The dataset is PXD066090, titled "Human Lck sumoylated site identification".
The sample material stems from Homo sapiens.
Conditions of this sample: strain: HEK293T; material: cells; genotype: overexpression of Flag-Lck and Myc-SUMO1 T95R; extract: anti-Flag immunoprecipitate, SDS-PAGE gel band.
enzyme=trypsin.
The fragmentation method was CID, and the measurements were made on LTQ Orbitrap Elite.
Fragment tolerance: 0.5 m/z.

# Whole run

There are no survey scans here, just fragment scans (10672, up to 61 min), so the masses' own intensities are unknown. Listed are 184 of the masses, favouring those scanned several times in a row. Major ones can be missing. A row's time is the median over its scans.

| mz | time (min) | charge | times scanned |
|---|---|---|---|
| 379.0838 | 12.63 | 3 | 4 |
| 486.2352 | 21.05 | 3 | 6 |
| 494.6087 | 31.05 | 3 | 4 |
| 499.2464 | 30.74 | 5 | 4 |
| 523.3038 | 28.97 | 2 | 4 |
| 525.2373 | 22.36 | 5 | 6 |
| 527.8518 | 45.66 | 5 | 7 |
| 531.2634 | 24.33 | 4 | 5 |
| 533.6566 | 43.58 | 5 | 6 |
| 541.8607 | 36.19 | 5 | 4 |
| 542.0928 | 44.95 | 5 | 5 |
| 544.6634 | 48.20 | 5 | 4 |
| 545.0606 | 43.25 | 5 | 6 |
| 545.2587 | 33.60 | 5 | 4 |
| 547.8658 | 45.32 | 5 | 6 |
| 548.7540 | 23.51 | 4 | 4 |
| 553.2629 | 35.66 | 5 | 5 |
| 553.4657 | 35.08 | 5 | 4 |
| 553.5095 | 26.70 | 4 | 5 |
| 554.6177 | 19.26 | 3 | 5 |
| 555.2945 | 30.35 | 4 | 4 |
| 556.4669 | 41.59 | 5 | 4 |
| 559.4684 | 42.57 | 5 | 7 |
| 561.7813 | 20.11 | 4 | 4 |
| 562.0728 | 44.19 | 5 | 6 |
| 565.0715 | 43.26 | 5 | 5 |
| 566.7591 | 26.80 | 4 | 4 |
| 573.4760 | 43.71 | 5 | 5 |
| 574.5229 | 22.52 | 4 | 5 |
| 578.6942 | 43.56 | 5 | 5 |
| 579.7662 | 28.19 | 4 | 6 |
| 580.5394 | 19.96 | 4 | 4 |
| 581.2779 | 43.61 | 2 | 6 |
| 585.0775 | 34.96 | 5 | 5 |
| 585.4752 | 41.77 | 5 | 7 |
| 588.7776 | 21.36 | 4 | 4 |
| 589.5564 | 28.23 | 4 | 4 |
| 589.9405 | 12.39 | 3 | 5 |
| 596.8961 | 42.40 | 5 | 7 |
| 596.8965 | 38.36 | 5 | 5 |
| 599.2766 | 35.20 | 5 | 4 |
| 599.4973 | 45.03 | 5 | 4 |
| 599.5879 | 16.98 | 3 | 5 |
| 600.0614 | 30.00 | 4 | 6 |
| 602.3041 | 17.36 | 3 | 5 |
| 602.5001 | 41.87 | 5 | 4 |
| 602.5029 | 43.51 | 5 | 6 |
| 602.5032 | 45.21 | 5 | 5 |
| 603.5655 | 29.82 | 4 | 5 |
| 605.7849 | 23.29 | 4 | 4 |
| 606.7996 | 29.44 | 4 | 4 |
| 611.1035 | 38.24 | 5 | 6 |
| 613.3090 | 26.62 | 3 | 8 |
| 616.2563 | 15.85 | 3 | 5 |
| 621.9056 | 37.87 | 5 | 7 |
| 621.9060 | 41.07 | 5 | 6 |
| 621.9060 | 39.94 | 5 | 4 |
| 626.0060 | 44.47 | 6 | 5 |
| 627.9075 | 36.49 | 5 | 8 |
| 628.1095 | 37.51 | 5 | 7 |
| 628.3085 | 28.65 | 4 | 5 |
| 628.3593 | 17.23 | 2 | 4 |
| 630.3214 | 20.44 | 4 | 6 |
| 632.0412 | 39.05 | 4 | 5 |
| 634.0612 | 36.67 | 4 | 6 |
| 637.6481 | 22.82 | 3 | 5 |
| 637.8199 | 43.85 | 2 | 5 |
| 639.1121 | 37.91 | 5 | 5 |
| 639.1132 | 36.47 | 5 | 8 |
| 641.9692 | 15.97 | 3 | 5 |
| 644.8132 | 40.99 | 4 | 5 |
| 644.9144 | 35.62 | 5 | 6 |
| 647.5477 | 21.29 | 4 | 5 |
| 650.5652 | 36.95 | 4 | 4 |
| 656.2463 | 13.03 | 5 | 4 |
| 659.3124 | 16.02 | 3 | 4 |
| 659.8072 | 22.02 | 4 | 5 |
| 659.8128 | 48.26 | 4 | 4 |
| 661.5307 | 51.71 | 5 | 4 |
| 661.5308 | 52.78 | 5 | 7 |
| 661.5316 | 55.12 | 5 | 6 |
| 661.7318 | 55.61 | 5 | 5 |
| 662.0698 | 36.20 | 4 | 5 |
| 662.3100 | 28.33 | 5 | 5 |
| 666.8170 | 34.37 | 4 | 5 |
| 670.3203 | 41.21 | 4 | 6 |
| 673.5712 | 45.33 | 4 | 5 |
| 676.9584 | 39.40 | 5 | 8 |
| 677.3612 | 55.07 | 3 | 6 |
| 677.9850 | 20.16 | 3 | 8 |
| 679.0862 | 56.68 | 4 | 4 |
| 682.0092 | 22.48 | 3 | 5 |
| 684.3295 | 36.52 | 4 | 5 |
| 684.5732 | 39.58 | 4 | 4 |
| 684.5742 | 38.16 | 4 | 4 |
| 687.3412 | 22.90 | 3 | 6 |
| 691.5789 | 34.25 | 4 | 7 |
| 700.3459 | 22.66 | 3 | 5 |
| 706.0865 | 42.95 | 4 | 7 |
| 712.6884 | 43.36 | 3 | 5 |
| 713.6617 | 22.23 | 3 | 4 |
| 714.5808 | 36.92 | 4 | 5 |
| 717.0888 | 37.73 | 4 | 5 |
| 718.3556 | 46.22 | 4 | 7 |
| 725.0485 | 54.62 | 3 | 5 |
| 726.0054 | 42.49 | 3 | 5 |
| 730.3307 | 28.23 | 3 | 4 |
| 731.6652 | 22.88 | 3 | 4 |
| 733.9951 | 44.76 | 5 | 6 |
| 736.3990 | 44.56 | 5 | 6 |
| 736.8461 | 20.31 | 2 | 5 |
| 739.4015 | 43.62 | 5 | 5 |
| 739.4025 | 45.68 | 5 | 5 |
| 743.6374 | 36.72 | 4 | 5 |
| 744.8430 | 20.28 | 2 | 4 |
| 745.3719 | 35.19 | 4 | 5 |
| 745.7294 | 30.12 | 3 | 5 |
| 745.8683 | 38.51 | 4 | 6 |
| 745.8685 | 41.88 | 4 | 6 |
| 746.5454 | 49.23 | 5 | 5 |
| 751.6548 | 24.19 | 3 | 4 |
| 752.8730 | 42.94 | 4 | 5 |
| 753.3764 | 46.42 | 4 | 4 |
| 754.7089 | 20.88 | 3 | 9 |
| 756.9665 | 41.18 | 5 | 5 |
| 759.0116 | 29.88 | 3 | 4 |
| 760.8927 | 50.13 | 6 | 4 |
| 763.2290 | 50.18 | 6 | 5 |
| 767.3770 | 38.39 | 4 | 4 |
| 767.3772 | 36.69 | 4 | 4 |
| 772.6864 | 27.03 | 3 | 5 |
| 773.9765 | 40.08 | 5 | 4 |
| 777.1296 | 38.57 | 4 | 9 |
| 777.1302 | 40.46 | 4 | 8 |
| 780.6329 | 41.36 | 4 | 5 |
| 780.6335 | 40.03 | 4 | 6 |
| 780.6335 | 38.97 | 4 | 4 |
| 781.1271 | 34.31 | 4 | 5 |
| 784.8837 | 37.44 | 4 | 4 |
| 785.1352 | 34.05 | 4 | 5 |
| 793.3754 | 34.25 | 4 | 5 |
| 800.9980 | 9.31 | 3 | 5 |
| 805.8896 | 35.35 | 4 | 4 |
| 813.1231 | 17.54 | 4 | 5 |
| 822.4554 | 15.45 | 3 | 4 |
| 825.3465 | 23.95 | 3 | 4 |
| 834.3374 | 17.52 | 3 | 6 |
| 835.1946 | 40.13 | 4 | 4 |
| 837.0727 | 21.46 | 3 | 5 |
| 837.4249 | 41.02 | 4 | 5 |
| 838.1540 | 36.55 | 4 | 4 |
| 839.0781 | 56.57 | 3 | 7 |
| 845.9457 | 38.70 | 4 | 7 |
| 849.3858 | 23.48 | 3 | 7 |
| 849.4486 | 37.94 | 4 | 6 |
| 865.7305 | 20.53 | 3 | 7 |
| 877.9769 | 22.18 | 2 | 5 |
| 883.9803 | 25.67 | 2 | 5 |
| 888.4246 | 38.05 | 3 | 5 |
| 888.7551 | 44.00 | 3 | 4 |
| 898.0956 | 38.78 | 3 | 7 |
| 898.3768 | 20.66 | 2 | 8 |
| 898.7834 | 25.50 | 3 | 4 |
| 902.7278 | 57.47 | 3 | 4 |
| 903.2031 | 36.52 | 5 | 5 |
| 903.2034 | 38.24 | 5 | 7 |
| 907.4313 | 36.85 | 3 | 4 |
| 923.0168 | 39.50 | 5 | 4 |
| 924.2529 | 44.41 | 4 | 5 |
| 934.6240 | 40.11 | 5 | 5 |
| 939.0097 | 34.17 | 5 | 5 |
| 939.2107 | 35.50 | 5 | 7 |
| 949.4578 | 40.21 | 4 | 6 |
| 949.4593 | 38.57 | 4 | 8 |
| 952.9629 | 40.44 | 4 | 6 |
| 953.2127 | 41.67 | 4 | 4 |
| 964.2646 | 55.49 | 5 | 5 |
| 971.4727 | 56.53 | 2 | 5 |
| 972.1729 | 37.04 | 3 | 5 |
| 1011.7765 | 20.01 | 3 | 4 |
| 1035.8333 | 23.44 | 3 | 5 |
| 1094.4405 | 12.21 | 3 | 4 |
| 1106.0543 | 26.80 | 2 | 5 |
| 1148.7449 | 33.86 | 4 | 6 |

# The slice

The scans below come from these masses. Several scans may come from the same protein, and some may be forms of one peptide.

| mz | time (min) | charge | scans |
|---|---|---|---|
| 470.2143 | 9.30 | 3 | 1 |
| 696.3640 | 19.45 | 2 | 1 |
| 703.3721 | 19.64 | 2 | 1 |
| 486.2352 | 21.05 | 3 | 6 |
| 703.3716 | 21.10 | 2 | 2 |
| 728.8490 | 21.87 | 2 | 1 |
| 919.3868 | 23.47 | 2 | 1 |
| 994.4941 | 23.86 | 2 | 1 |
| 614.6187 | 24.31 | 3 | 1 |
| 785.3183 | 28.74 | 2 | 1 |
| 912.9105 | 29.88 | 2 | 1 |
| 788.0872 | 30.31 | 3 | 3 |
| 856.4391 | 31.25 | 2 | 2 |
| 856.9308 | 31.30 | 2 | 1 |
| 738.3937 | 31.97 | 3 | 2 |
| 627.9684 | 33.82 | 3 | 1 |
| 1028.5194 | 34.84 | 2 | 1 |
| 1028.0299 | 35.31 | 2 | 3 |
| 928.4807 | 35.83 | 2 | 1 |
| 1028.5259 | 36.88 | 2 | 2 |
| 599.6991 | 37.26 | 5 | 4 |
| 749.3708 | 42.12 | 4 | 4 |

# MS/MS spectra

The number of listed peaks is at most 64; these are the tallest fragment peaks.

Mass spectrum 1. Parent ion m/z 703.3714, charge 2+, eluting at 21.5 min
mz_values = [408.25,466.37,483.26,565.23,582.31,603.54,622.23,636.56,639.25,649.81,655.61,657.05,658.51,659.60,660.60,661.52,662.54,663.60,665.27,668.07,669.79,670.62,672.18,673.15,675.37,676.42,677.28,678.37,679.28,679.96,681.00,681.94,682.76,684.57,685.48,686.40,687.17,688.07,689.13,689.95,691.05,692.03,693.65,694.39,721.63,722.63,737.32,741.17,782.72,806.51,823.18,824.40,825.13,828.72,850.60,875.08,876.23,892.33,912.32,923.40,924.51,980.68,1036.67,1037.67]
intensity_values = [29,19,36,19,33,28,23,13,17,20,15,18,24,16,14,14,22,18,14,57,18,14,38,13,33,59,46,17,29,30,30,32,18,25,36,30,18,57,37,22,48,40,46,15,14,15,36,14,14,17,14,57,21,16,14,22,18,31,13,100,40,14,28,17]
Ranked matches: {"AANILVSDTLSC[+71.0371]K": "70%"}
From: Tyrosine-protein kinase Lck (LCK, P06239), if the peptide is right
Fragment annotation: 408.25 (y3), 483.26 (b5), 582.31 (b6), 622.23 (y5), 668.07 (y12^2), 694.39 (p-18^2), 737.32 (y6), 824.40 (y7), 923.40 (y8), 924.51 (y8 isotope)

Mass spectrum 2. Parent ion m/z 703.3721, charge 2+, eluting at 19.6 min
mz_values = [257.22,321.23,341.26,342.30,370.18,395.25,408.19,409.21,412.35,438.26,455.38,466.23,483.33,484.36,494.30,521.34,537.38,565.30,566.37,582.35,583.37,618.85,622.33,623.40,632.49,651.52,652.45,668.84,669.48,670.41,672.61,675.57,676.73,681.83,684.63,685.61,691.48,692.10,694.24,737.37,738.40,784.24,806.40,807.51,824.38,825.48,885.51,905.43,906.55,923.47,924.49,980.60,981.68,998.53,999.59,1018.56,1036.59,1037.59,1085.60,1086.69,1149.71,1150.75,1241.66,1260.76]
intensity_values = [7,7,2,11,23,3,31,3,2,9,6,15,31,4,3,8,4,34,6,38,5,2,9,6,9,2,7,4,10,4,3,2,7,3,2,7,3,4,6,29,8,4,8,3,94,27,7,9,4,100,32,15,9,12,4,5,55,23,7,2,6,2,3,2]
Ranked matches: {"AANILVSDTLSC[+71.0371]K": "75%"}
From: Tyrosine-protein kinase Lck (LCK, P06239), if the peptide is right
Fragment annotation: 257.22 (b3), 321.23 (y2), 342.30 (a4), 370.18 (b4), 408.19 (y3), 409.21 (y3 isotope), 455.38 (a5), 466.23 (b5-17), 483.33 (b5), 484.36 (b5 isotope), 521.34 (y4), 565.30 (b6-17), 566.37 (b6-17 isotope), 582.35 (b6), 583.37 (b6 isotope), 622.33 (y5), 632.49 (y11^2), 651.52 (b7-18), 652.45 (b7-17), 669.48 (b7), 670.41 (b7 isotope), 737.37 (y6), 738.40 (y6 isotope), 806.40 (y7-18), 807.51 (y7-18 isotope), 824.38 (y7), 825.48 (y7 isotope), 885.51 (b9), 905.43 (y8-18), 906.55 (y8-18 isotope), 923.47 (y8), 924.49 (y8 isotope), 980.60 (b10-18), 981.68 (b10-18 isotope), 998.53 (b10), 999.59 (b10 isotope), 1018.56 (y9-18), 1036.59 (y9), 1037.59 (y9 isotope), 1085.60 (b11), 1086.69 (b11 isotope), 1149.71 (y10), 1150.75 (y10 isotope), 1241.66 (b12-18)

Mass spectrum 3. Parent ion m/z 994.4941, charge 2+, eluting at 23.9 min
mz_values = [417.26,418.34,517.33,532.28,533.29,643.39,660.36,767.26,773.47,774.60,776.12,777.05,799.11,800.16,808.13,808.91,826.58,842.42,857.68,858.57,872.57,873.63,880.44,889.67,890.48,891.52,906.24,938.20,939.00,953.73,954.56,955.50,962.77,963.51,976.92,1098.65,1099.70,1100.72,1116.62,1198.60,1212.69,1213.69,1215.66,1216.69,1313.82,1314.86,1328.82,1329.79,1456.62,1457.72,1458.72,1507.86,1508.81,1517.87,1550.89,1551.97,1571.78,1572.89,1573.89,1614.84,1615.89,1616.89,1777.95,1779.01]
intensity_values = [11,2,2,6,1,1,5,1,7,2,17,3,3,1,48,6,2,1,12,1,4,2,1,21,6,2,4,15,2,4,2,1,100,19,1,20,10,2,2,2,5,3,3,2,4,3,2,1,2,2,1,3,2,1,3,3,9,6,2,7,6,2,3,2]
Ranked matches: {"IPYPGM[+15.9949]TNPEVIQN[+0.9840]LER": "95%"}
From: Tyrosine-protein kinase Lck (LCK, P06239)
Fragment annotation: 417.26 (y3), 418.34 (y3 isotope), 532.28 (y4), 533.29 (y4 isotope), 660.36 (y5), 773.47 (y6), 774.60 (y6 isotope), 799.11 (y14-18^2), 808.13 (y14^2), 872.57 (y7), 873.63 (y7 isotope), 889.67 (y15^2), 890.48 (b8), 891.52 (b8 isotope), 938.20 (y16^2), 1098.65 (y9), 1099.70 (y9 isotope), 1198.60 (b11-17), 1212.69 (y10), 1213.69 (y10 isotope), 1215.66 (b11), 1216.69 (b11 isotope), 1313.82 (y11), 1314.86 (y11 isotope), 1328.82 (b12), 1329.79 (b12 isotope), 1571.78 (b14), 1572.89 (b14 isotope), 1614.84 (y14), 1615.89 (y14 isotope), 1777.95 (y15), 1779.01 (y15 isotope)

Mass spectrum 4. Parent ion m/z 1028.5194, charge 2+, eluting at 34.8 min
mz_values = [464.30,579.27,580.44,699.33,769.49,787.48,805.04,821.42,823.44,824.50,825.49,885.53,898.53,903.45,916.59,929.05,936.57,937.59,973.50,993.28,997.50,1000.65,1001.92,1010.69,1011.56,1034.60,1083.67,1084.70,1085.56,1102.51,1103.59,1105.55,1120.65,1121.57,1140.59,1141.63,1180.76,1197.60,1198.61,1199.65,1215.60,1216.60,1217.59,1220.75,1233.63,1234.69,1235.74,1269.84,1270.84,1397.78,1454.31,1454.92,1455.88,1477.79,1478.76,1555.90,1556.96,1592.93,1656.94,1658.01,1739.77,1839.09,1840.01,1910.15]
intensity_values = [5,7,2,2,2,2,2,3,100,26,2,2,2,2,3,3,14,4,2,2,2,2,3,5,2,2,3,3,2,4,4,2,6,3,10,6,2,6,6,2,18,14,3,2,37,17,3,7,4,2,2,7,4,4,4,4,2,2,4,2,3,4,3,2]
Ranked matches: {"AQSLTTGQEGFIPFN[+0.9840]FVAK": "98%"}
From: Tyrosine-protein kinase Lck (LCK, P06239)
Fragment annotation: 464.30 (y4), 579.27 (y5), 580.44 (y5 isotope), 769.49 (b8-18), 787.48 (b8), 823.44 (y7), 824.50 (y7 isotope), 885.53 (y16^2), 898.53 (b9-18), 916.59 (b9), 929.05 (y17^2), 936.57 (y8), 937.59 (y8 isotope), 973.50 (b10), 1083.67 (y9), 1102.51 (b11-18), 1120.65 (b11), 1121.57 (b11 isotope), 1140.59 (y10), 1141.63 (y10 isotope), 1215.60 (b12-18), 1233.63 (b12), 1234.69 (b12 isotope), 1269.84 (y11), 1270.84 (y11 isotope), 1397.78 (y12), 1454.92 (y13), 1455.88 (y13 isotope), 1477.79 (b14), 1478.76 (b14 isotope), 1555.90 (y14), 1556.96 (y14 isotope), 1592.93 (b15), 1656.94 (y15), 1658.01 (y15 isotope), 1739.77 (b16)

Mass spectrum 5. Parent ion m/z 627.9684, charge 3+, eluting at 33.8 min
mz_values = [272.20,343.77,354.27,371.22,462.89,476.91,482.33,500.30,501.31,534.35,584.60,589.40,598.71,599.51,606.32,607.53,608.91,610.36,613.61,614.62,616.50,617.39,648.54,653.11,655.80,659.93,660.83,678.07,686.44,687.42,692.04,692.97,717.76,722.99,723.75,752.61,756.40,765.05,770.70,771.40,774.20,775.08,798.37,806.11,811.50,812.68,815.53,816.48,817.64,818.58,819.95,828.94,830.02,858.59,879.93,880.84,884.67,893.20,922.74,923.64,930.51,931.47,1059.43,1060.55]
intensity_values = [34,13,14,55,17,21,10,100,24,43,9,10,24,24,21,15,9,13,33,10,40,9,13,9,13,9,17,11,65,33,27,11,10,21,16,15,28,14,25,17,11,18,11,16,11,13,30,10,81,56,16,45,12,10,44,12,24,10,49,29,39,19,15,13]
Ranked matches: {"PQKPWWEDEWEVPR": "99%"}
From: Tyrosine-protein kinase Lck (LCK, P06239)
Fragment annotation: 272.20 (y2), 343.77 (y5^2), 354.27 (b3), 371.22 (y3), 476.91 (b7^2), 482.33 (y4-18), 500.30 (y4), 501.31 (y4 isotope), 534.35 (b8^2), 686.44 (y5), 687.42 (y5 isotope), 692.04 (b10^2), 765.05 (y11^2), 806.11 (b12^2), 815.53 (y6), 816.48 (y6 isotope), 828.94 (y12^2), 893.20 (y13^2), 930.51 (y7), 931.47 (y7 isotope), 1059.43 (y8)

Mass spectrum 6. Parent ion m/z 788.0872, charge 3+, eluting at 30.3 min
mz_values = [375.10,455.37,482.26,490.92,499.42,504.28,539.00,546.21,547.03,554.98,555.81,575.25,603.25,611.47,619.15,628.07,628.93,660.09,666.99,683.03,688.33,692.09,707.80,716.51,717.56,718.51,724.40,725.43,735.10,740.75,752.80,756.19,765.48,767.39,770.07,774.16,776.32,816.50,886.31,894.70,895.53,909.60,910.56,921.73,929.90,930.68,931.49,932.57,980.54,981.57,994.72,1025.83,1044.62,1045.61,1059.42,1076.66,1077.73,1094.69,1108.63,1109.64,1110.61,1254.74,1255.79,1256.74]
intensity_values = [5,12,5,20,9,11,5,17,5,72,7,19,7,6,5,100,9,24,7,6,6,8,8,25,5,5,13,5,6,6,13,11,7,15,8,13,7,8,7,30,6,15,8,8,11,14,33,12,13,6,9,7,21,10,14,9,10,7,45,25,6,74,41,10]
Ranked matches: {"VGRPSNIGQAQPIIDQLAEEAR": "99%"}
From: Poly(U)-binding-splicing factor PUF60 (PUF60, Q9UHX1)
Fragment annotation: 375.10 (y3), 455.37 (b9^2), 490.92 (b10^2), 504.28 (y4), 554.98 (b11^2), 575.25 (y5), 611.47 (b6), 628.07 (y11^2), 660.09 (b13^2), 683.03 (y12-18^2), 688.33 (y6), 692.09 (y12^2), 716.51 (b14^2), 718.51 (y13-18^2), 724.40 (b7), 725.43 (b7 isotope), 774.16 (b15^2), 816.50 (y7), 894.70 (b17^2), 909.60 (b9), 910.56 (b9 isotope), 929.90 (b18^2), 931.49 (y8), 932.57 (y8 isotope), 980.54 (b10), 981.57 (b10 isotope), 994.72 (b19^2), 1025.83 (y19^2), 1044.62 (y9), 1045.61 (y9 isotope), 1059.42 (b20^2), 1108.63 (b11), 1109.64 (b11 isotope), 1254.74 (y11), 1255.79 (y11 isotope)

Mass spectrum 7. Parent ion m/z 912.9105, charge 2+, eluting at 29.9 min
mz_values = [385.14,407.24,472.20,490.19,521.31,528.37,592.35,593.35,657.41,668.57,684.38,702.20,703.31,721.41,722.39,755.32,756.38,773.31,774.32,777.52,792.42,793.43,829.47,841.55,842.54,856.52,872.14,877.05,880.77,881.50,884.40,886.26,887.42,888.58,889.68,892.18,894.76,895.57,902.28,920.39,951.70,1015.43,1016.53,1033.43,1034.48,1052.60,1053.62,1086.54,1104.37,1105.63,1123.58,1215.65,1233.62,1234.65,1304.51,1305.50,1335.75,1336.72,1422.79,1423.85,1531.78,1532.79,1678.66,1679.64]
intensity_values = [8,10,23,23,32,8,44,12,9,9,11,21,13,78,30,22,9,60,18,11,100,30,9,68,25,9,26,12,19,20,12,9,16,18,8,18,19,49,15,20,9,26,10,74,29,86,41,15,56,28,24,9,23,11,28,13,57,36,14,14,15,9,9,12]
Ranked matches: {"[-17.0265]-QGSM[+15.9949]SPDAFLAEANLM[+15.9949]K": "99%"}
From: Tyrosine-protein kinase Lck (LCK, P06239)
Fragment annotation: 385.14 (b4-18), 407.24 (y3), 472.20 (b5-18), 490.19 (b5), 521.31 (y4), 592.35 (y5), 593.35 (y5 isotope), 668.57 (y12^2), 684.38 (b7-18), 702.20 (b7), 721.41 (y6), 722.39 (y6 isotope), 755.32 (b8-18), 756.38 (b8-18 isotope), 773.31 (b8), 774.32 (b8 isotope), 792.42 (y7), 793.43 (y7 isotope), 902.28 (b9-18), 920.39 (b9), 1015.43 (b10-18), 1016.53 (b10-18 isotope), 1033.43 (b10), 1034.48 (b10 isotope), 1052.60 (y9), 1053.62 (y9 isotope), 1086.54 (b11-18), 1104.37 (b11), 1105.63 (y10-18), 1123.58 (y10), 1233.62 (b12), 1234.65 (b12 isotope), 1304.51 (b13), 1305.50 (b13 isotope), 1335.75 (y12), 1336.72 (y12 isotope), 1422.79 (y13), 1423.85 (y13 isotope), 1531.78 (b15), 1532.79 (b15 isotope), 1678.66 (b16)

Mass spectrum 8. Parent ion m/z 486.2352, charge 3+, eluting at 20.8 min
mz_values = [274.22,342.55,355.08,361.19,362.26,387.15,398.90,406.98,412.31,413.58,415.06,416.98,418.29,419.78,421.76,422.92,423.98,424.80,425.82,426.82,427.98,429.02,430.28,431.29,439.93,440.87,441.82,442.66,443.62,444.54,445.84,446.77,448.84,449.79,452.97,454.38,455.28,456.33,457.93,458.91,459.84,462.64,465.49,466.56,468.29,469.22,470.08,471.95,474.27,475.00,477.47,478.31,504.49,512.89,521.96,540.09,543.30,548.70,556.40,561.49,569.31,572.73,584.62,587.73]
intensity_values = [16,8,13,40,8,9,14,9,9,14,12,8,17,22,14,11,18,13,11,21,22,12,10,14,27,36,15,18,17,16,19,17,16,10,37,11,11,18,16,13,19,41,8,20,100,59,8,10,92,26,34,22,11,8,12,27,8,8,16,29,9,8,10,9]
Ranked matches: {"ESESTAGSFSLSVR": "99%"}
From: Tyrosine-protein kinase Lck (LCK, P06239)
Fragment annotation: 274.22 (y2), 361.19 (y3), 362.26 (y3 isotope), 426.82 (y8^2), 462.64 (y9^2), 474.27 (y4), 512.89 (y10^2), 556.40 (y11^2)

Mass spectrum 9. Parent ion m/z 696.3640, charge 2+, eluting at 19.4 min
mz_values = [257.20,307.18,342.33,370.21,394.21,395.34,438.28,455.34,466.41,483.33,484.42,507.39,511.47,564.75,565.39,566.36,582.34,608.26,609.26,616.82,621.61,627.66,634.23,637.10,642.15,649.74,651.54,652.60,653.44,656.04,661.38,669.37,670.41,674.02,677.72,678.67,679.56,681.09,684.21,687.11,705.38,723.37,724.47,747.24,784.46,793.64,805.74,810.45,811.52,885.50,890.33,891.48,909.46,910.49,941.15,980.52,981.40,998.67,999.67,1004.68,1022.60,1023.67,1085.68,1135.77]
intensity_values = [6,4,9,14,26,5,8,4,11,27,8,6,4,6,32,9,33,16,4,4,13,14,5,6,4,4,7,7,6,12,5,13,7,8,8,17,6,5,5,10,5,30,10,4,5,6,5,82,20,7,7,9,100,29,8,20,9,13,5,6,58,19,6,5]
Ranked matches: {"AANILVSDTLSC[+57.0215]K": "99%"}
From: Tyrosine-protein kinase Lck (LCK, P06239)
Fragment annotation: 257.20 (b3), 307.18 (y2), 342.33 (a4), 370.21 (b4), 394.21 (y3), 395.34 (y3 isotope), 466.41 (b5-17), 483.33 (b5), 484.42 (b5 isotope), 507.39 (y4), 565.39 (b6-17), 566.36 (b6-17 isotope), 582.34 (b6), 608.26 (y5), 609.26 (y5 isotope), 651.54 (b7-18), 669.37 (b7), 670.41 (b7 isotope), 705.38 (y6-18), 723.37 (y6), 724.47 (y6 isotope), 784.46 (b8), 810.45 (y7), 811.52 (y7 isotope), 885.50 (b9), 891.48 (y8-18), 909.46 (y8), 910.49 (y8 isotope), 980.52 (b10-18), 981.40 (b10-18 isotope), 998.67 (b10), 999.67 (b10 isotope), 1022.60 (y9), 1023.67 (y9 isotope), 1085.68 (b11), 1135.77 (y10)

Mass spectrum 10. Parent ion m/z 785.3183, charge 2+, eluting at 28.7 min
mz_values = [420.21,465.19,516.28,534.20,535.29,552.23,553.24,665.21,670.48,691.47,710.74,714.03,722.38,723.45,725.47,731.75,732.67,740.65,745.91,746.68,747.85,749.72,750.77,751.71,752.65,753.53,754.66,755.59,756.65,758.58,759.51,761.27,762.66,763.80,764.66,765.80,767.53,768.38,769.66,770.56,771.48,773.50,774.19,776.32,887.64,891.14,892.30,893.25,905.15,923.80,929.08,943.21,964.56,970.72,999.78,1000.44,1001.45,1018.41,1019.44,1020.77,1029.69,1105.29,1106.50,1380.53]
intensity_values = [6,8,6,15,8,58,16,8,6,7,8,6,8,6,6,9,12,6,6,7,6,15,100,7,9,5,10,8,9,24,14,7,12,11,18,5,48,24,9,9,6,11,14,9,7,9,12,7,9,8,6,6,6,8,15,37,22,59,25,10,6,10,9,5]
Ranked matches: {"GYEDSMEFPDHSR": "90%"}
From: Isoform 2 of Zinc finger and BTB domain-containing protein 18 (ZBTB18, Q99592-2)
Fragment annotation: 465.19 (b4), 534.20 (b5-18), 552.23 (b5), 553.24 (b5 isotope), 665.21 (b6-18), 758.58 (y6), 759.51 (y6 isotope), 776.32 (p-18^2), 1018.41 (y8), 1019.44 (y8 isotope), 1105.29 (y9)

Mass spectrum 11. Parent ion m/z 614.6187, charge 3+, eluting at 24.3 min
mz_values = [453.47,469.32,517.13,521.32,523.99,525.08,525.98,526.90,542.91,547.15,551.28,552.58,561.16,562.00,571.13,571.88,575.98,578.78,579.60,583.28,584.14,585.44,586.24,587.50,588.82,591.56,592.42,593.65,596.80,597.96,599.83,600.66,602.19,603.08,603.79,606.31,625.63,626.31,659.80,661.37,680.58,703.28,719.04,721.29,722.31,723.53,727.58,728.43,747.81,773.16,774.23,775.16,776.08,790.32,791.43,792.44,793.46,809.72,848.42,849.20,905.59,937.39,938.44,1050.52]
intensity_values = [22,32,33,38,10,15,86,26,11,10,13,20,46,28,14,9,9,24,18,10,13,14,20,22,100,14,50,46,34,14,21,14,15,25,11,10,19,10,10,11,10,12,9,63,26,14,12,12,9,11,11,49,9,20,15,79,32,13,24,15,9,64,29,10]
Relative to scan 7, this peptide measures about 17.03 Da heavier. The peaks in common include scan 7's y4, y5, y6 and y7. Moved by the same mass: that scan's b8 to 790.32, b9 to 937.39, b10 to 1050.52.
Ranked matches: {"QGSM[+15.9949]SPDAFLAEANLM[+15.9949]K": "99%"}
From: Tyrosine-protein kinase Lck (LCK, P06239)
Fragment annotation: 453.47 (y8^2), 469.32 (b9^2), 521.32 (y4), 525.98 (b10^2), 561.16 (b11^2), 586.24 (b6-18), 592.42 (y5), 661.37 (b13^2), 721.29 (y6), 722.31 (y6 isotope), 775.16 (b15^2), 790.32 (b8), 792.44 (y7), 793.46 (y7 isotope), 848.42 (b16^2 or y16-18^2), 905.59 (y8), 937.39 (b9), 938.44 (b9 isotope), 1050.52 (b10)

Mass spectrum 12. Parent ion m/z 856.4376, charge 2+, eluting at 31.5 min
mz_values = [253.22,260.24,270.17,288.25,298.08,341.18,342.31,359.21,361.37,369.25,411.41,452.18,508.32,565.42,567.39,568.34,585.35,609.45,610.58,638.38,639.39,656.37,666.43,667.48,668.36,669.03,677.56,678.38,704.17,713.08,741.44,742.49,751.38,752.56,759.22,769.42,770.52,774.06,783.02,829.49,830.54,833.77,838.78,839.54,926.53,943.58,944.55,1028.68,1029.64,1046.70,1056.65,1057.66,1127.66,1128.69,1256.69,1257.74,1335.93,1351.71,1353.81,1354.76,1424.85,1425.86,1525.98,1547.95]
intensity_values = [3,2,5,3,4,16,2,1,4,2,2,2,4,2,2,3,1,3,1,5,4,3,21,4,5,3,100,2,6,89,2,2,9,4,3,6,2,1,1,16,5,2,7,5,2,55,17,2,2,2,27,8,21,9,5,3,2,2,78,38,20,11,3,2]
Ranked matches: {"WTAPEAINYGTFTIK": "99%"}
From: Tyrosine-protein kinase Lck (LCK, P06239)
Fragment annotation: 270.17 (b2-18), 288.25 (b2), 341.18 (b3-18), 359.21 (b3), 361.37 (y3), 508.32 (y4), 585.35 (b5), 609.45 (y5), 638.38 (b6-18), 656.37 (b6), 666.43 (y6), 667.48 (y6 isotope), 668.36 (y12-18^2), 677.56 (y12^2), 713.08 (y13^2), 751.38 (b7-18), 752.56 (b7-18 isotope), 769.42 (b7), 770.52 (b7 isotope), 829.49 (y7), 830.54 (y7 isotope), 943.58 (y8), 944.55 (y8 isotope), 1028.68 (b9-18), 1046.70 (b9), 1056.65 (y9), 1057.66 (y9 isotope), 1127.66 (y10), 1128.69 (y10 isotope), 1256.69 (y11), 1257.74 (y11 isotope), 1351.71 (b12), 1353.81 (y12), 1354.76 (y12 isotope), 1424.85 (y13), 1425.86 (y13 isotope), 1525.98 (y14)

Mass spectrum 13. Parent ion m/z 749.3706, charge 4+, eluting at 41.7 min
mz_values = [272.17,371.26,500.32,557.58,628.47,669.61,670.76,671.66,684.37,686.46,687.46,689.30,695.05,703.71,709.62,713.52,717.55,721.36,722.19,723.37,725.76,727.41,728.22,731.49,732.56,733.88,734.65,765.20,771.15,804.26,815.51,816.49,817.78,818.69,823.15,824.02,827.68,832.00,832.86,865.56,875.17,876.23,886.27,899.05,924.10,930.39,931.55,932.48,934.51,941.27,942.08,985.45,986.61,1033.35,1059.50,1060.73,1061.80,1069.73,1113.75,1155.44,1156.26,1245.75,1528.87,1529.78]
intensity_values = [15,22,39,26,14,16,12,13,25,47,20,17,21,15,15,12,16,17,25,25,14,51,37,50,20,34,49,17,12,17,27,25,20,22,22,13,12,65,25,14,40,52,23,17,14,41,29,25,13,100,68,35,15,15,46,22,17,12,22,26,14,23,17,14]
Compared with scan 5, the neutral mass is about 1112.57 Da heavier. Recurring here: that scan's y2, y3, y4, y5, y6, y7, y8 and y11^2. Shifted by that mass, divided by the ion's charge: that scan's b7^2 to 1033.35 (b16^2 here).
Ranked matches: {"LSRPC[+71.0371]QTQKPQKPWWEDEWEVPR": "65%"}
From: Tyrosine-protein kinase Lck (LCK, P06239), if the peptide is right
Fragment annotation: 272.17 (y2), 371.26 (y3), 500.32 (y4), 557.58 (b9^2), 628.47 (b5), 686.46 (y5), 687.46 (y5 isotope), 689.30 (b16^3), 713.52 (y16^3), 727.41 (b17^3), 733.88 (b12^2), 765.20 (y11^2), 815.51 (y6), 930.39 (y7), 931.55 (y7 isotope), 941.27 (y14^2 or b22^3), 985.45 (b8), 986.61 (b8 isotope), 1033.35 (b16^2), 1059.50 (y8), 1069.73 (y16^2), 1113.75 (b9), 1155.44 (b18^2), 1245.75 (y9), 1528.87 (y11), 1529.78 (y11 isotope)

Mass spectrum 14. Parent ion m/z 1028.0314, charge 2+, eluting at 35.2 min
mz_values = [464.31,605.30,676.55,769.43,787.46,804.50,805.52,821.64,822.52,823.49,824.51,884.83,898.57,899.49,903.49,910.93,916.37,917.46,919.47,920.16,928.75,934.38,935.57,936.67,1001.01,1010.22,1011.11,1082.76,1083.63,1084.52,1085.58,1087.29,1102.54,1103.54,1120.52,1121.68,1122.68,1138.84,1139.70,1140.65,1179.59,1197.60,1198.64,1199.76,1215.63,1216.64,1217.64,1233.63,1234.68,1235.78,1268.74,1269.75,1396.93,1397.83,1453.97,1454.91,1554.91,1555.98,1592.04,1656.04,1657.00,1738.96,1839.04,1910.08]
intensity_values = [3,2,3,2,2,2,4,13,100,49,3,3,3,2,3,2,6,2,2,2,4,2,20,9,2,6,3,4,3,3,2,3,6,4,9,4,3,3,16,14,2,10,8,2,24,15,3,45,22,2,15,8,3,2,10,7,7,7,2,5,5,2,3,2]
Compared with scan 4, the neutral mass is about 0.98 Da lighter. The peaks in common include that scan's b8, b9, b11, b12, y4 and y17^2.
Ranked matches: {"AQSLTTGQEGFIPFNFVAK": "99%"}
From: Tyrosine-protein kinase Lck (LCK, P06239)
Fragment annotation: 464.31 (y4), 769.43 (b8-18), 787.46 (b8), 804.50 (y7-18), 805.52 (y7-17), 822.52 (y7), 823.49 (y7 isotope), 898.57 (b9-18), 916.37 (b9), 928.75 (y17^2), 935.57 (y8), 936.67 (y8 isotope), 1082.76 (y9), 1083.63 (y9 isotope), 1102.54 (b11-18), 1120.52 (b11), 1139.70 (y10), 1140.65 (y10 isotope), 1215.63 (b12-18), 1233.63 (b12), 1234.68 (b12 isotope), 1268.74 (y11), 1269.75 (y11 isotope), 1396.93 (y12), 1397.83 (y12 isotope), 1453.97 (y13), 1454.91 (y13 isotope), 1554.91 (y14), 1555.98 (y14 isotope), 1656.04 (y15), 1657.00 (y15 isotope), 1738.96 (b16), 1839.04 (y17-17)

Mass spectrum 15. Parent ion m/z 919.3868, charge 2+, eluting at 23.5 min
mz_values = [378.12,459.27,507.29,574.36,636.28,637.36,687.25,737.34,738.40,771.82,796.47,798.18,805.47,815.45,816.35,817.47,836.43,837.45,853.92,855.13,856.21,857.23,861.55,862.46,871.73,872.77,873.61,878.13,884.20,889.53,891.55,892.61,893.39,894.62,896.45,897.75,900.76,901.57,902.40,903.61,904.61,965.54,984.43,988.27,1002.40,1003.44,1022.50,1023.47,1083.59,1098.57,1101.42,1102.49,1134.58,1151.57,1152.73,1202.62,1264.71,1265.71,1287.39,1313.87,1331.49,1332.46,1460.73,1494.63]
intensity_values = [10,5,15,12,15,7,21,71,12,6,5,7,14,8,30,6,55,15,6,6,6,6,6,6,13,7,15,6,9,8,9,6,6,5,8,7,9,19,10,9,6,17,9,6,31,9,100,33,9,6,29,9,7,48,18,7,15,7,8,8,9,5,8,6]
Ranked matches: {"DIDDDLEGEVTEEC[+71.0371]GK": "75%"}
From: Poly(U)-binding-splicing factor PUF60 (PUF60, Q9UHX1), if the peptide is right
Fragment annotation: 378.12 (y3), 459.27 (b4), 507.29 (y4), 574.36 (b5), 636.28 (y5), 637.36 (y5 isotope), 687.25 (b6), 737.34 (y6), 738.40 (y6 isotope), 796.47 (y14-18^2), 805.47 (y14^2), 816.35 (b7), 817.47 (b7 isotope), 836.43 (y7), 837.45 (y7 isotope), 965.54 (y8), 984.43 (b9-18), 1002.40 (b9), 1003.44 (b9 isotope), 1022.50 (y9), 1023.47 (y9 isotope), 1101.42 (b10), 1102.49 (b10 isotope), 1134.58 (y10-17), 1151.57 (y10), 1152.73 (y10 isotope), 1202.62 (b11), 1264.71 (y11), 1265.71 (y11 isotope), 1331.49 (b12), 1332.46 (b12 isotope), 1460.73 (b13), 1494.63 (y13)

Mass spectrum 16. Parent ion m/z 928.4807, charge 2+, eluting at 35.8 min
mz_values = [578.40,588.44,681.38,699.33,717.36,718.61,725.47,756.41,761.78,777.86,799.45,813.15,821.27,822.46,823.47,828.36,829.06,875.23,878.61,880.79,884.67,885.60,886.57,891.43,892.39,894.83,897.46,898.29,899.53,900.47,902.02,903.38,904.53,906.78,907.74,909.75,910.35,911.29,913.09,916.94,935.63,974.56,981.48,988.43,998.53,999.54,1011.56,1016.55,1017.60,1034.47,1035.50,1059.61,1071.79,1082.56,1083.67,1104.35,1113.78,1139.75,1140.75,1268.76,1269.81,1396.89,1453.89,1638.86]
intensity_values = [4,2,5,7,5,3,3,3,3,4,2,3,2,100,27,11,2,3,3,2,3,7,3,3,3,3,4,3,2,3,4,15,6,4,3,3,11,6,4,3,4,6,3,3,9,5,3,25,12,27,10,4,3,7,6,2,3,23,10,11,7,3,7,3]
Against scan 14, the neutral mass is about 199.10 Da lighter. Recurring here: scan 14's y7, y8, y9, y10, y11, y12 and y13. Shifted by that mass: scan 14's b8 to 588.44 (b6 here), b9 to 717.36 (b7 here), b12 to 1034.47 (b10 here).
Ranked matches: {"SLTTGQEGFIPFNFVAK": "99%"}
From: Tyrosine-protein kinase Lck (LCK, P06239)
Fragment annotation: 578.40 (y5), 588.44 (b6), 699.33 (b7-18), 717.36 (b7), 725.47 (y6), 756.41 (b8-18), 822.46 (y7), 823.47 (y7 isotope), 828.36 (y15^2), 903.38 (b9-18), 935.63 (y8), 1016.55 (b10-18), 1034.47 (b10), 1035.50 (b10 isotope), 1082.56 (y9), 1139.75 (y10), 1140.75 (y10 isotope), 1268.76 (y11), 1269.81 (y11 isotope), 1396.89 (y12), 1453.89 (y13)

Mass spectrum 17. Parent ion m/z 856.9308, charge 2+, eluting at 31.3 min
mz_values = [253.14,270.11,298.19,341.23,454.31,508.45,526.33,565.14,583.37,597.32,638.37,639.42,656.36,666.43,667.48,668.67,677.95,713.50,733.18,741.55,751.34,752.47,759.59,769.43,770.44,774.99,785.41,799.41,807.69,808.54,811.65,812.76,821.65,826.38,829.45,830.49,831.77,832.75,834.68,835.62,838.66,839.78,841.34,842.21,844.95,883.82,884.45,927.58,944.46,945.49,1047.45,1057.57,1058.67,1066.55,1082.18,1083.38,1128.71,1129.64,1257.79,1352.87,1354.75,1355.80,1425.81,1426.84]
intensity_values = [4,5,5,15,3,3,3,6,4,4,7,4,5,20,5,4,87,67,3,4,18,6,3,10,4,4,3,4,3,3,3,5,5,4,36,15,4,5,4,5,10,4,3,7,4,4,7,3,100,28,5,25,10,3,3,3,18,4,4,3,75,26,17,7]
Relative to scan 12, this peptide measures about 0.99 Da heavier. Shared peaks include that scan's b6, b7, y4, y6, y7, y12^2 and y13^2.
Ranked matches: {"WTAPEAIN[+0.9840]YGTFTIK": "99%"}
From: Tyrosine-protein kinase Lck (LCK, P06239)
Fragment annotation: 270.11 (b2-18), 341.23 (b3-18), 508.45 (y4), 638.37 (b6-18), 639.42 (b6-18 isotope), 656.36 (b6), 666.43 (y6), 667.48 (y6 isotope), 677.95 (y12^2), 713.50 (y13^2), 751.34 (b7-18), 752.47 (b7-18 isotope), 769.43 (b7), 770.44 (b7 isotope), 829.45 (y7), 830.49 (y7 isotope), 884.45 (b8), 927.58 (y8-17), 944.46 (y8), 945.49 (y8 isotope), 1047.45 (b9), 1057.57 (y9), 1058.67 (y9 isotope), 1128.71 (y10), 1129.64 (y10 isotope), 1257.79 (y11), 1354.75 (y12), 1355.80 (y12 isotope), 1425.81 (y13), 1426.84 (y13 isotope)

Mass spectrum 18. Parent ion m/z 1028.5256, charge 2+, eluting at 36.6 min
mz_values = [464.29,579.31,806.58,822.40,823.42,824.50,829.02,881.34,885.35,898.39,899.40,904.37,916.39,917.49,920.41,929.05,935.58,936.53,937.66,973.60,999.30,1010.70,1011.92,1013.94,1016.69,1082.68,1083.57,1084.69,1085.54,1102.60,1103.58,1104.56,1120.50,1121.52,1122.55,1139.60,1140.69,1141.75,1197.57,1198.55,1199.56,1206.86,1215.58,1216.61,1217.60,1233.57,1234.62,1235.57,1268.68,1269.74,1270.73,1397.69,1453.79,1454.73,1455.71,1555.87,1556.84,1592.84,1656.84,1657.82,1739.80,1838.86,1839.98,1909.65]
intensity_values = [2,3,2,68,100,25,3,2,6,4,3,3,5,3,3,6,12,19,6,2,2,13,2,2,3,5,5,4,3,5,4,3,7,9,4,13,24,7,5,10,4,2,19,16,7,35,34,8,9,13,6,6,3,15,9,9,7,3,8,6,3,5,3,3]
The same precursor as scan 4, but 2 min later. Shared peaks include that scan's y9, y10, y11, y12, y13, y14, y15 and y17^2.
Ranked matches: {"AQSLTTGQEGFIPFN[+0.9840]FVAK": "98%"}
From: Tyrosine-protein kinase Lck (LCK, P06239)
Fragment annotation: 464.29 (y4), 579.31 (y5), 823.42 (y7), 824.50 (y7 isotope), 829.02 (y15^2), 898.39 (b9-18), 916.39 (b9), 917.49 (b9 isotope), 929.05 (y17^2), 936.53 (y8), 937.66 (y8 isotope), 973.60 (b10), 1083.57 (y9), 1084.69 (y9 isotope), 1102.60 (b11-18), 1120.50 (b11), 1140.69 (y10), 1141.75 (y10 isotope), 1215.58 (b12-18), 1233.57 (b12), 1234.62 (b12 isotope), 1269.74 (y11), 1270.73 (y11 isotope), 1397.69 (y12), 1454.73 (y13), 1455.71 (y13 isotope), 1555.87 (y14), 1556.84 (y14 isotope), 1592.84 (b15), 1656.84 (y15), 1657.82 (y15 isotope), 1739.80 (b16), 1838.86 (b17)

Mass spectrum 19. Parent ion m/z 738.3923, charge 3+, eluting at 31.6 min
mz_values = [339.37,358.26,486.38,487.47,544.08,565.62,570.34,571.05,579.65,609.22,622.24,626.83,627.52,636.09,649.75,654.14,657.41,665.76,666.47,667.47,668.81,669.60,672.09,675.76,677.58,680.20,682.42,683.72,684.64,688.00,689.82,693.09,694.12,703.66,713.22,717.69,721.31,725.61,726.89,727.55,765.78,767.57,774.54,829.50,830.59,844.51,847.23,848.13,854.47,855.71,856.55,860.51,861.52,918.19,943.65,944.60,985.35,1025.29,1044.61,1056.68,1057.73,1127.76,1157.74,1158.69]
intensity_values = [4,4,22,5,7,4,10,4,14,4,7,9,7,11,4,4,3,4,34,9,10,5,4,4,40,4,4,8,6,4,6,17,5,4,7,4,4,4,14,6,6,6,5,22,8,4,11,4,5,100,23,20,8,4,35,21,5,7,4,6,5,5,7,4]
Ranked matches: {"FPIKWTAPESLAYNTFSIK": "95%"}
From: Tyrosine-protein kinase ABL2 (ABL2, P42684)
Fragment annotation: 358.26 (b3), 486.38 (b4), 487.47 (b4 isotope), 570.34 (b10-18^2), 579.65 (b10^2), 626.83 (b11-18^2), 636.09 (b11^2), 844.51 (b7), 860.51 (b15^2), 943.65 (y8), 944.60 (y8 isotope), 985.35 (y17^2), 1056.68 (y9), 1057.73 (y9 isotope), 1157.74 (b10), 1158.69 (b10 isotope)

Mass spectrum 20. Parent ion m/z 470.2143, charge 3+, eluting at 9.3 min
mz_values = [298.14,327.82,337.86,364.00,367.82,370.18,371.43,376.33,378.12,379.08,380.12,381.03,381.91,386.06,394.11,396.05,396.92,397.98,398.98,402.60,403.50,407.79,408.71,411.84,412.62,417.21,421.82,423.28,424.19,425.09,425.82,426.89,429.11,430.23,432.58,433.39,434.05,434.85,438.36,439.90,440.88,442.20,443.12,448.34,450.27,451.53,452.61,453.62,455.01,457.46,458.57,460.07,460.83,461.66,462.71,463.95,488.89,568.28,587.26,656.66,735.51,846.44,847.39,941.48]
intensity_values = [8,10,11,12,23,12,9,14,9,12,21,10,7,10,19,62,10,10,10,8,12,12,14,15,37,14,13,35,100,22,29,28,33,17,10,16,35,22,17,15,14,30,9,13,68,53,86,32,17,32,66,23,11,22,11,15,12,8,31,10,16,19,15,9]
Ranked matches: no reliable match

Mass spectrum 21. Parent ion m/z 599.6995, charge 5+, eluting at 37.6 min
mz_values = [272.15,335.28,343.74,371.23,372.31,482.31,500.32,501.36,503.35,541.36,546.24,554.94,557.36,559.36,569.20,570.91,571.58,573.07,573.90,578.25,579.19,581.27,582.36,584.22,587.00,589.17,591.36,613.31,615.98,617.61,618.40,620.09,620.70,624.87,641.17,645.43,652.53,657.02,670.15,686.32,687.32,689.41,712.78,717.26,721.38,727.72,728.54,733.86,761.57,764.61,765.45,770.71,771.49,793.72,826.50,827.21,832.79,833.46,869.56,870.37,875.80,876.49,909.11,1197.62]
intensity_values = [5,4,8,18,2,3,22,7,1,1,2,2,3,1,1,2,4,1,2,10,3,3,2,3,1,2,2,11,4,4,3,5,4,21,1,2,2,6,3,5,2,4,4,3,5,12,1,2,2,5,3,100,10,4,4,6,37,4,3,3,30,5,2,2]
Ranked matches: {"LSRPC[+71.0371]QTQKPQKPWWEDEWEVPR": "35%"}
From: Tyrosine-protein kinase Lck (LCK, P06239), if the peptide is right
Fragment annotation: 272.15 (y2), 343.74 (y5^2), 371.23 (y3), 372.31 (y3 isotope), 482.31 (y4-18), 500.32 (y4), 501.36 (y4 isotope), 557.36 (b9^2), 686.32 (y5), 687.32 (y5 isotope), 727.72 (b17^3), 770.71 (b18^3), 832.79 (b19^3), 875.80 (b14^2 or b20^3)

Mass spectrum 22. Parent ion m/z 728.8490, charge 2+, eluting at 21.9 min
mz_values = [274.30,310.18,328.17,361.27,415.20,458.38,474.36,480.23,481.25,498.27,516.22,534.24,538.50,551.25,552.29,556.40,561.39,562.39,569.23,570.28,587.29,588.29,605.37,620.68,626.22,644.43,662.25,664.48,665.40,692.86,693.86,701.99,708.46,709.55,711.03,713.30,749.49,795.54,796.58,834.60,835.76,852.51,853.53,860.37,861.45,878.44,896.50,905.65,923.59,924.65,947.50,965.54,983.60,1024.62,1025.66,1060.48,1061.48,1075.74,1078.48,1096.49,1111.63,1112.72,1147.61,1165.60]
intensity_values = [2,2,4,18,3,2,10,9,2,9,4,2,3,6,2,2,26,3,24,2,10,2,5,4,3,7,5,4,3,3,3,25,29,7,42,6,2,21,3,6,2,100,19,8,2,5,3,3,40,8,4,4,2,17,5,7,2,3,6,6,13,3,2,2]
Same neutral mass as scan 8, in a different charge state. The peaks in common include scan 8's y2, y3 and y4.
Ranked matches: {"ESESTAGSFSLSVR": "99%"}
From: Tyrosine-protein kinase Lck (LCK, P06239)
Fragment annotation: 274.30 (y2), 328.17 (b3-18), 361.27 (y3), 415.20 (b4-18), 474.36 (y4), 516.22 (b5-18), 534.24 (b5), 561.39 (y5), 562.39 (y5 isotope), 587.29 (b6-18), 605.37 (b6), 644.43 (b7-18), 662.25 (b7), 664.48 (y13^2), 708.46 (y6), 709.55 (y6 isotope), 795.54 (y7), 796.58 (y7 isotope), 852.51 (y8), 853.53 (y8 isotope), 878.44 (b9-18), 896.50 (b9), 923.59 (y9), 924.65 (y9 isotope), 965.54 (b10-18), 983.60 (b10), 1024.62 (y10), 1025.66 (y10 isotope), 1078.48 (b11-18), 1096.49 (b11), 1111.63 (y11), 1112.72 (y11 isotope), 1165.60 (b12-18)

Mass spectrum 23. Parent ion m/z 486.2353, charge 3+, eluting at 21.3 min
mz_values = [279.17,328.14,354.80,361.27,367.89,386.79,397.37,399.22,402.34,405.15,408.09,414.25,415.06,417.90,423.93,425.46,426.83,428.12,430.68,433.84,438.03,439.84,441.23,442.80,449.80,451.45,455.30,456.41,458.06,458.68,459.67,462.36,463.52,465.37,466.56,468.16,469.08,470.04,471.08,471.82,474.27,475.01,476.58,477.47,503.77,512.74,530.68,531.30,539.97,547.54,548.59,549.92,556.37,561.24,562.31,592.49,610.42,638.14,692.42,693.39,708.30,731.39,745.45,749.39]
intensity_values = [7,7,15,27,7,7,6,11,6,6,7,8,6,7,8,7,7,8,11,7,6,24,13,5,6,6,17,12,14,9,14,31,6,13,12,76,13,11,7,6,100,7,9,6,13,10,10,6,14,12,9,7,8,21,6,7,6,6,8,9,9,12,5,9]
Same precursor as scan 8 and at about the same time. Shared peaks include that scan's y3, y4, y8^2, y9^2, y10^2 and y11^2.
Ranked matches: {"ESESTAGSFSLSVR": "99%"}
From: Tyrosine-protein kinase Lck (LCK, P06239)
Fragment annotation: 354.80 (y6^2), 361.27 (y3), 426.83 (y8^2), 462.36 (y9^2), 474.27 (y4), 512.74 (y10^2), 556.37 (y11^2), 561.24 (y5), 562.31 (y5 isotope), 708.30 (y6), 749.39 (b8)

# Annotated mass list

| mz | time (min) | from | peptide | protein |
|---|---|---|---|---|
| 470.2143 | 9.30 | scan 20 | unknown | - |
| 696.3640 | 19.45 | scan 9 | AANILVSDTLSC[+57.0215]K | LCK |
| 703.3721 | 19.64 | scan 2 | AANILVSDTLSC[+71.0371]K (uncertain) | LCK, if the peptide is right |
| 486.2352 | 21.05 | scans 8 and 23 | ESESTAGSFSLSVR | LCK |
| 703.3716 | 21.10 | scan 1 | AANILVSDTLSC[+71.0371]K (uncertain) | LCK, if the peptide is right |
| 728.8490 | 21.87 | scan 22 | ESESTAGSFSLSVR | LCK |
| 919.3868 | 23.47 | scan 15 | DIDDDLEGEVTEEC[+71.0371]GK (uncertain) | PUF60, if the peptide is right |
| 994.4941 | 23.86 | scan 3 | IPYPGM[+15.9949]TNPEVIQN[+0.9840]LER | LCK |
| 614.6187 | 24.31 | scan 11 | QGSM[+15.9949]SPDAFLAEANLM[+15.9949]K | LCK |
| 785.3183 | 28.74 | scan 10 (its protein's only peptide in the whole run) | GYEDSMEFPDHSR | ZBTB18 (rests on one peptide) |
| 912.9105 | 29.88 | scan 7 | [-17.0265]-QGSM[+15.9949]SPDAFLAEANLM[+15.9949]K | LCK |
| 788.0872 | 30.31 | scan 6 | VGRPSNIGQAQPIIDQLAEEAR | PUF60 |
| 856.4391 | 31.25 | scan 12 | WTAPEAINYGTFTIK | LCK |
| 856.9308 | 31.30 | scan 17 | WTAPEAIN[+0.9840]YGTFTIK | LCK |
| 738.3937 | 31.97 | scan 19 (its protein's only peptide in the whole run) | FPIKWTAPESLAYNTFSIK | ABL2 (rests on one peptide) |
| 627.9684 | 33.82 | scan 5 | PQKPWWEDEWEVPR | LCK |
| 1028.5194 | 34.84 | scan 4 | AQSLTTGQEGFIPFN[+0.9840]FVAK | LCK |
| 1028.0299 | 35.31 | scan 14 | AQSLTTGQEGFIPFNFVAK | LCK |
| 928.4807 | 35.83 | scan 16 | SLTTGQEGFIPFNFVAK | LCK |
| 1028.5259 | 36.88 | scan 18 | AQSLTTGQEGFIPFN[+0.9840]FVAK | LCK |
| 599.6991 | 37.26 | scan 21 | LSRPC[+71.0371]QTQKPQKPWWEDEWEVPR (only a guess) | LCK, if the peptide is right |
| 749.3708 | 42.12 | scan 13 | LSRPC[+71.0371]QTQKPQKPWWEDEWEVPR (uncertain) | LCK, if the peptide is right |

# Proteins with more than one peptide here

- Scans 3, 4, 5, 7, 8, 9, 11, 12, 14, 16, 17, 18, 22 and 23: 8 peptides of Tyrosine-protein kinase Lck (LCK, P06239). These scans cover residues 100-118, 155-168, 229-242, 277-293, 367-379, 406-420 and 439-455 of its 509 residues. Scans 1, 2, 13 and 21 may belong here too.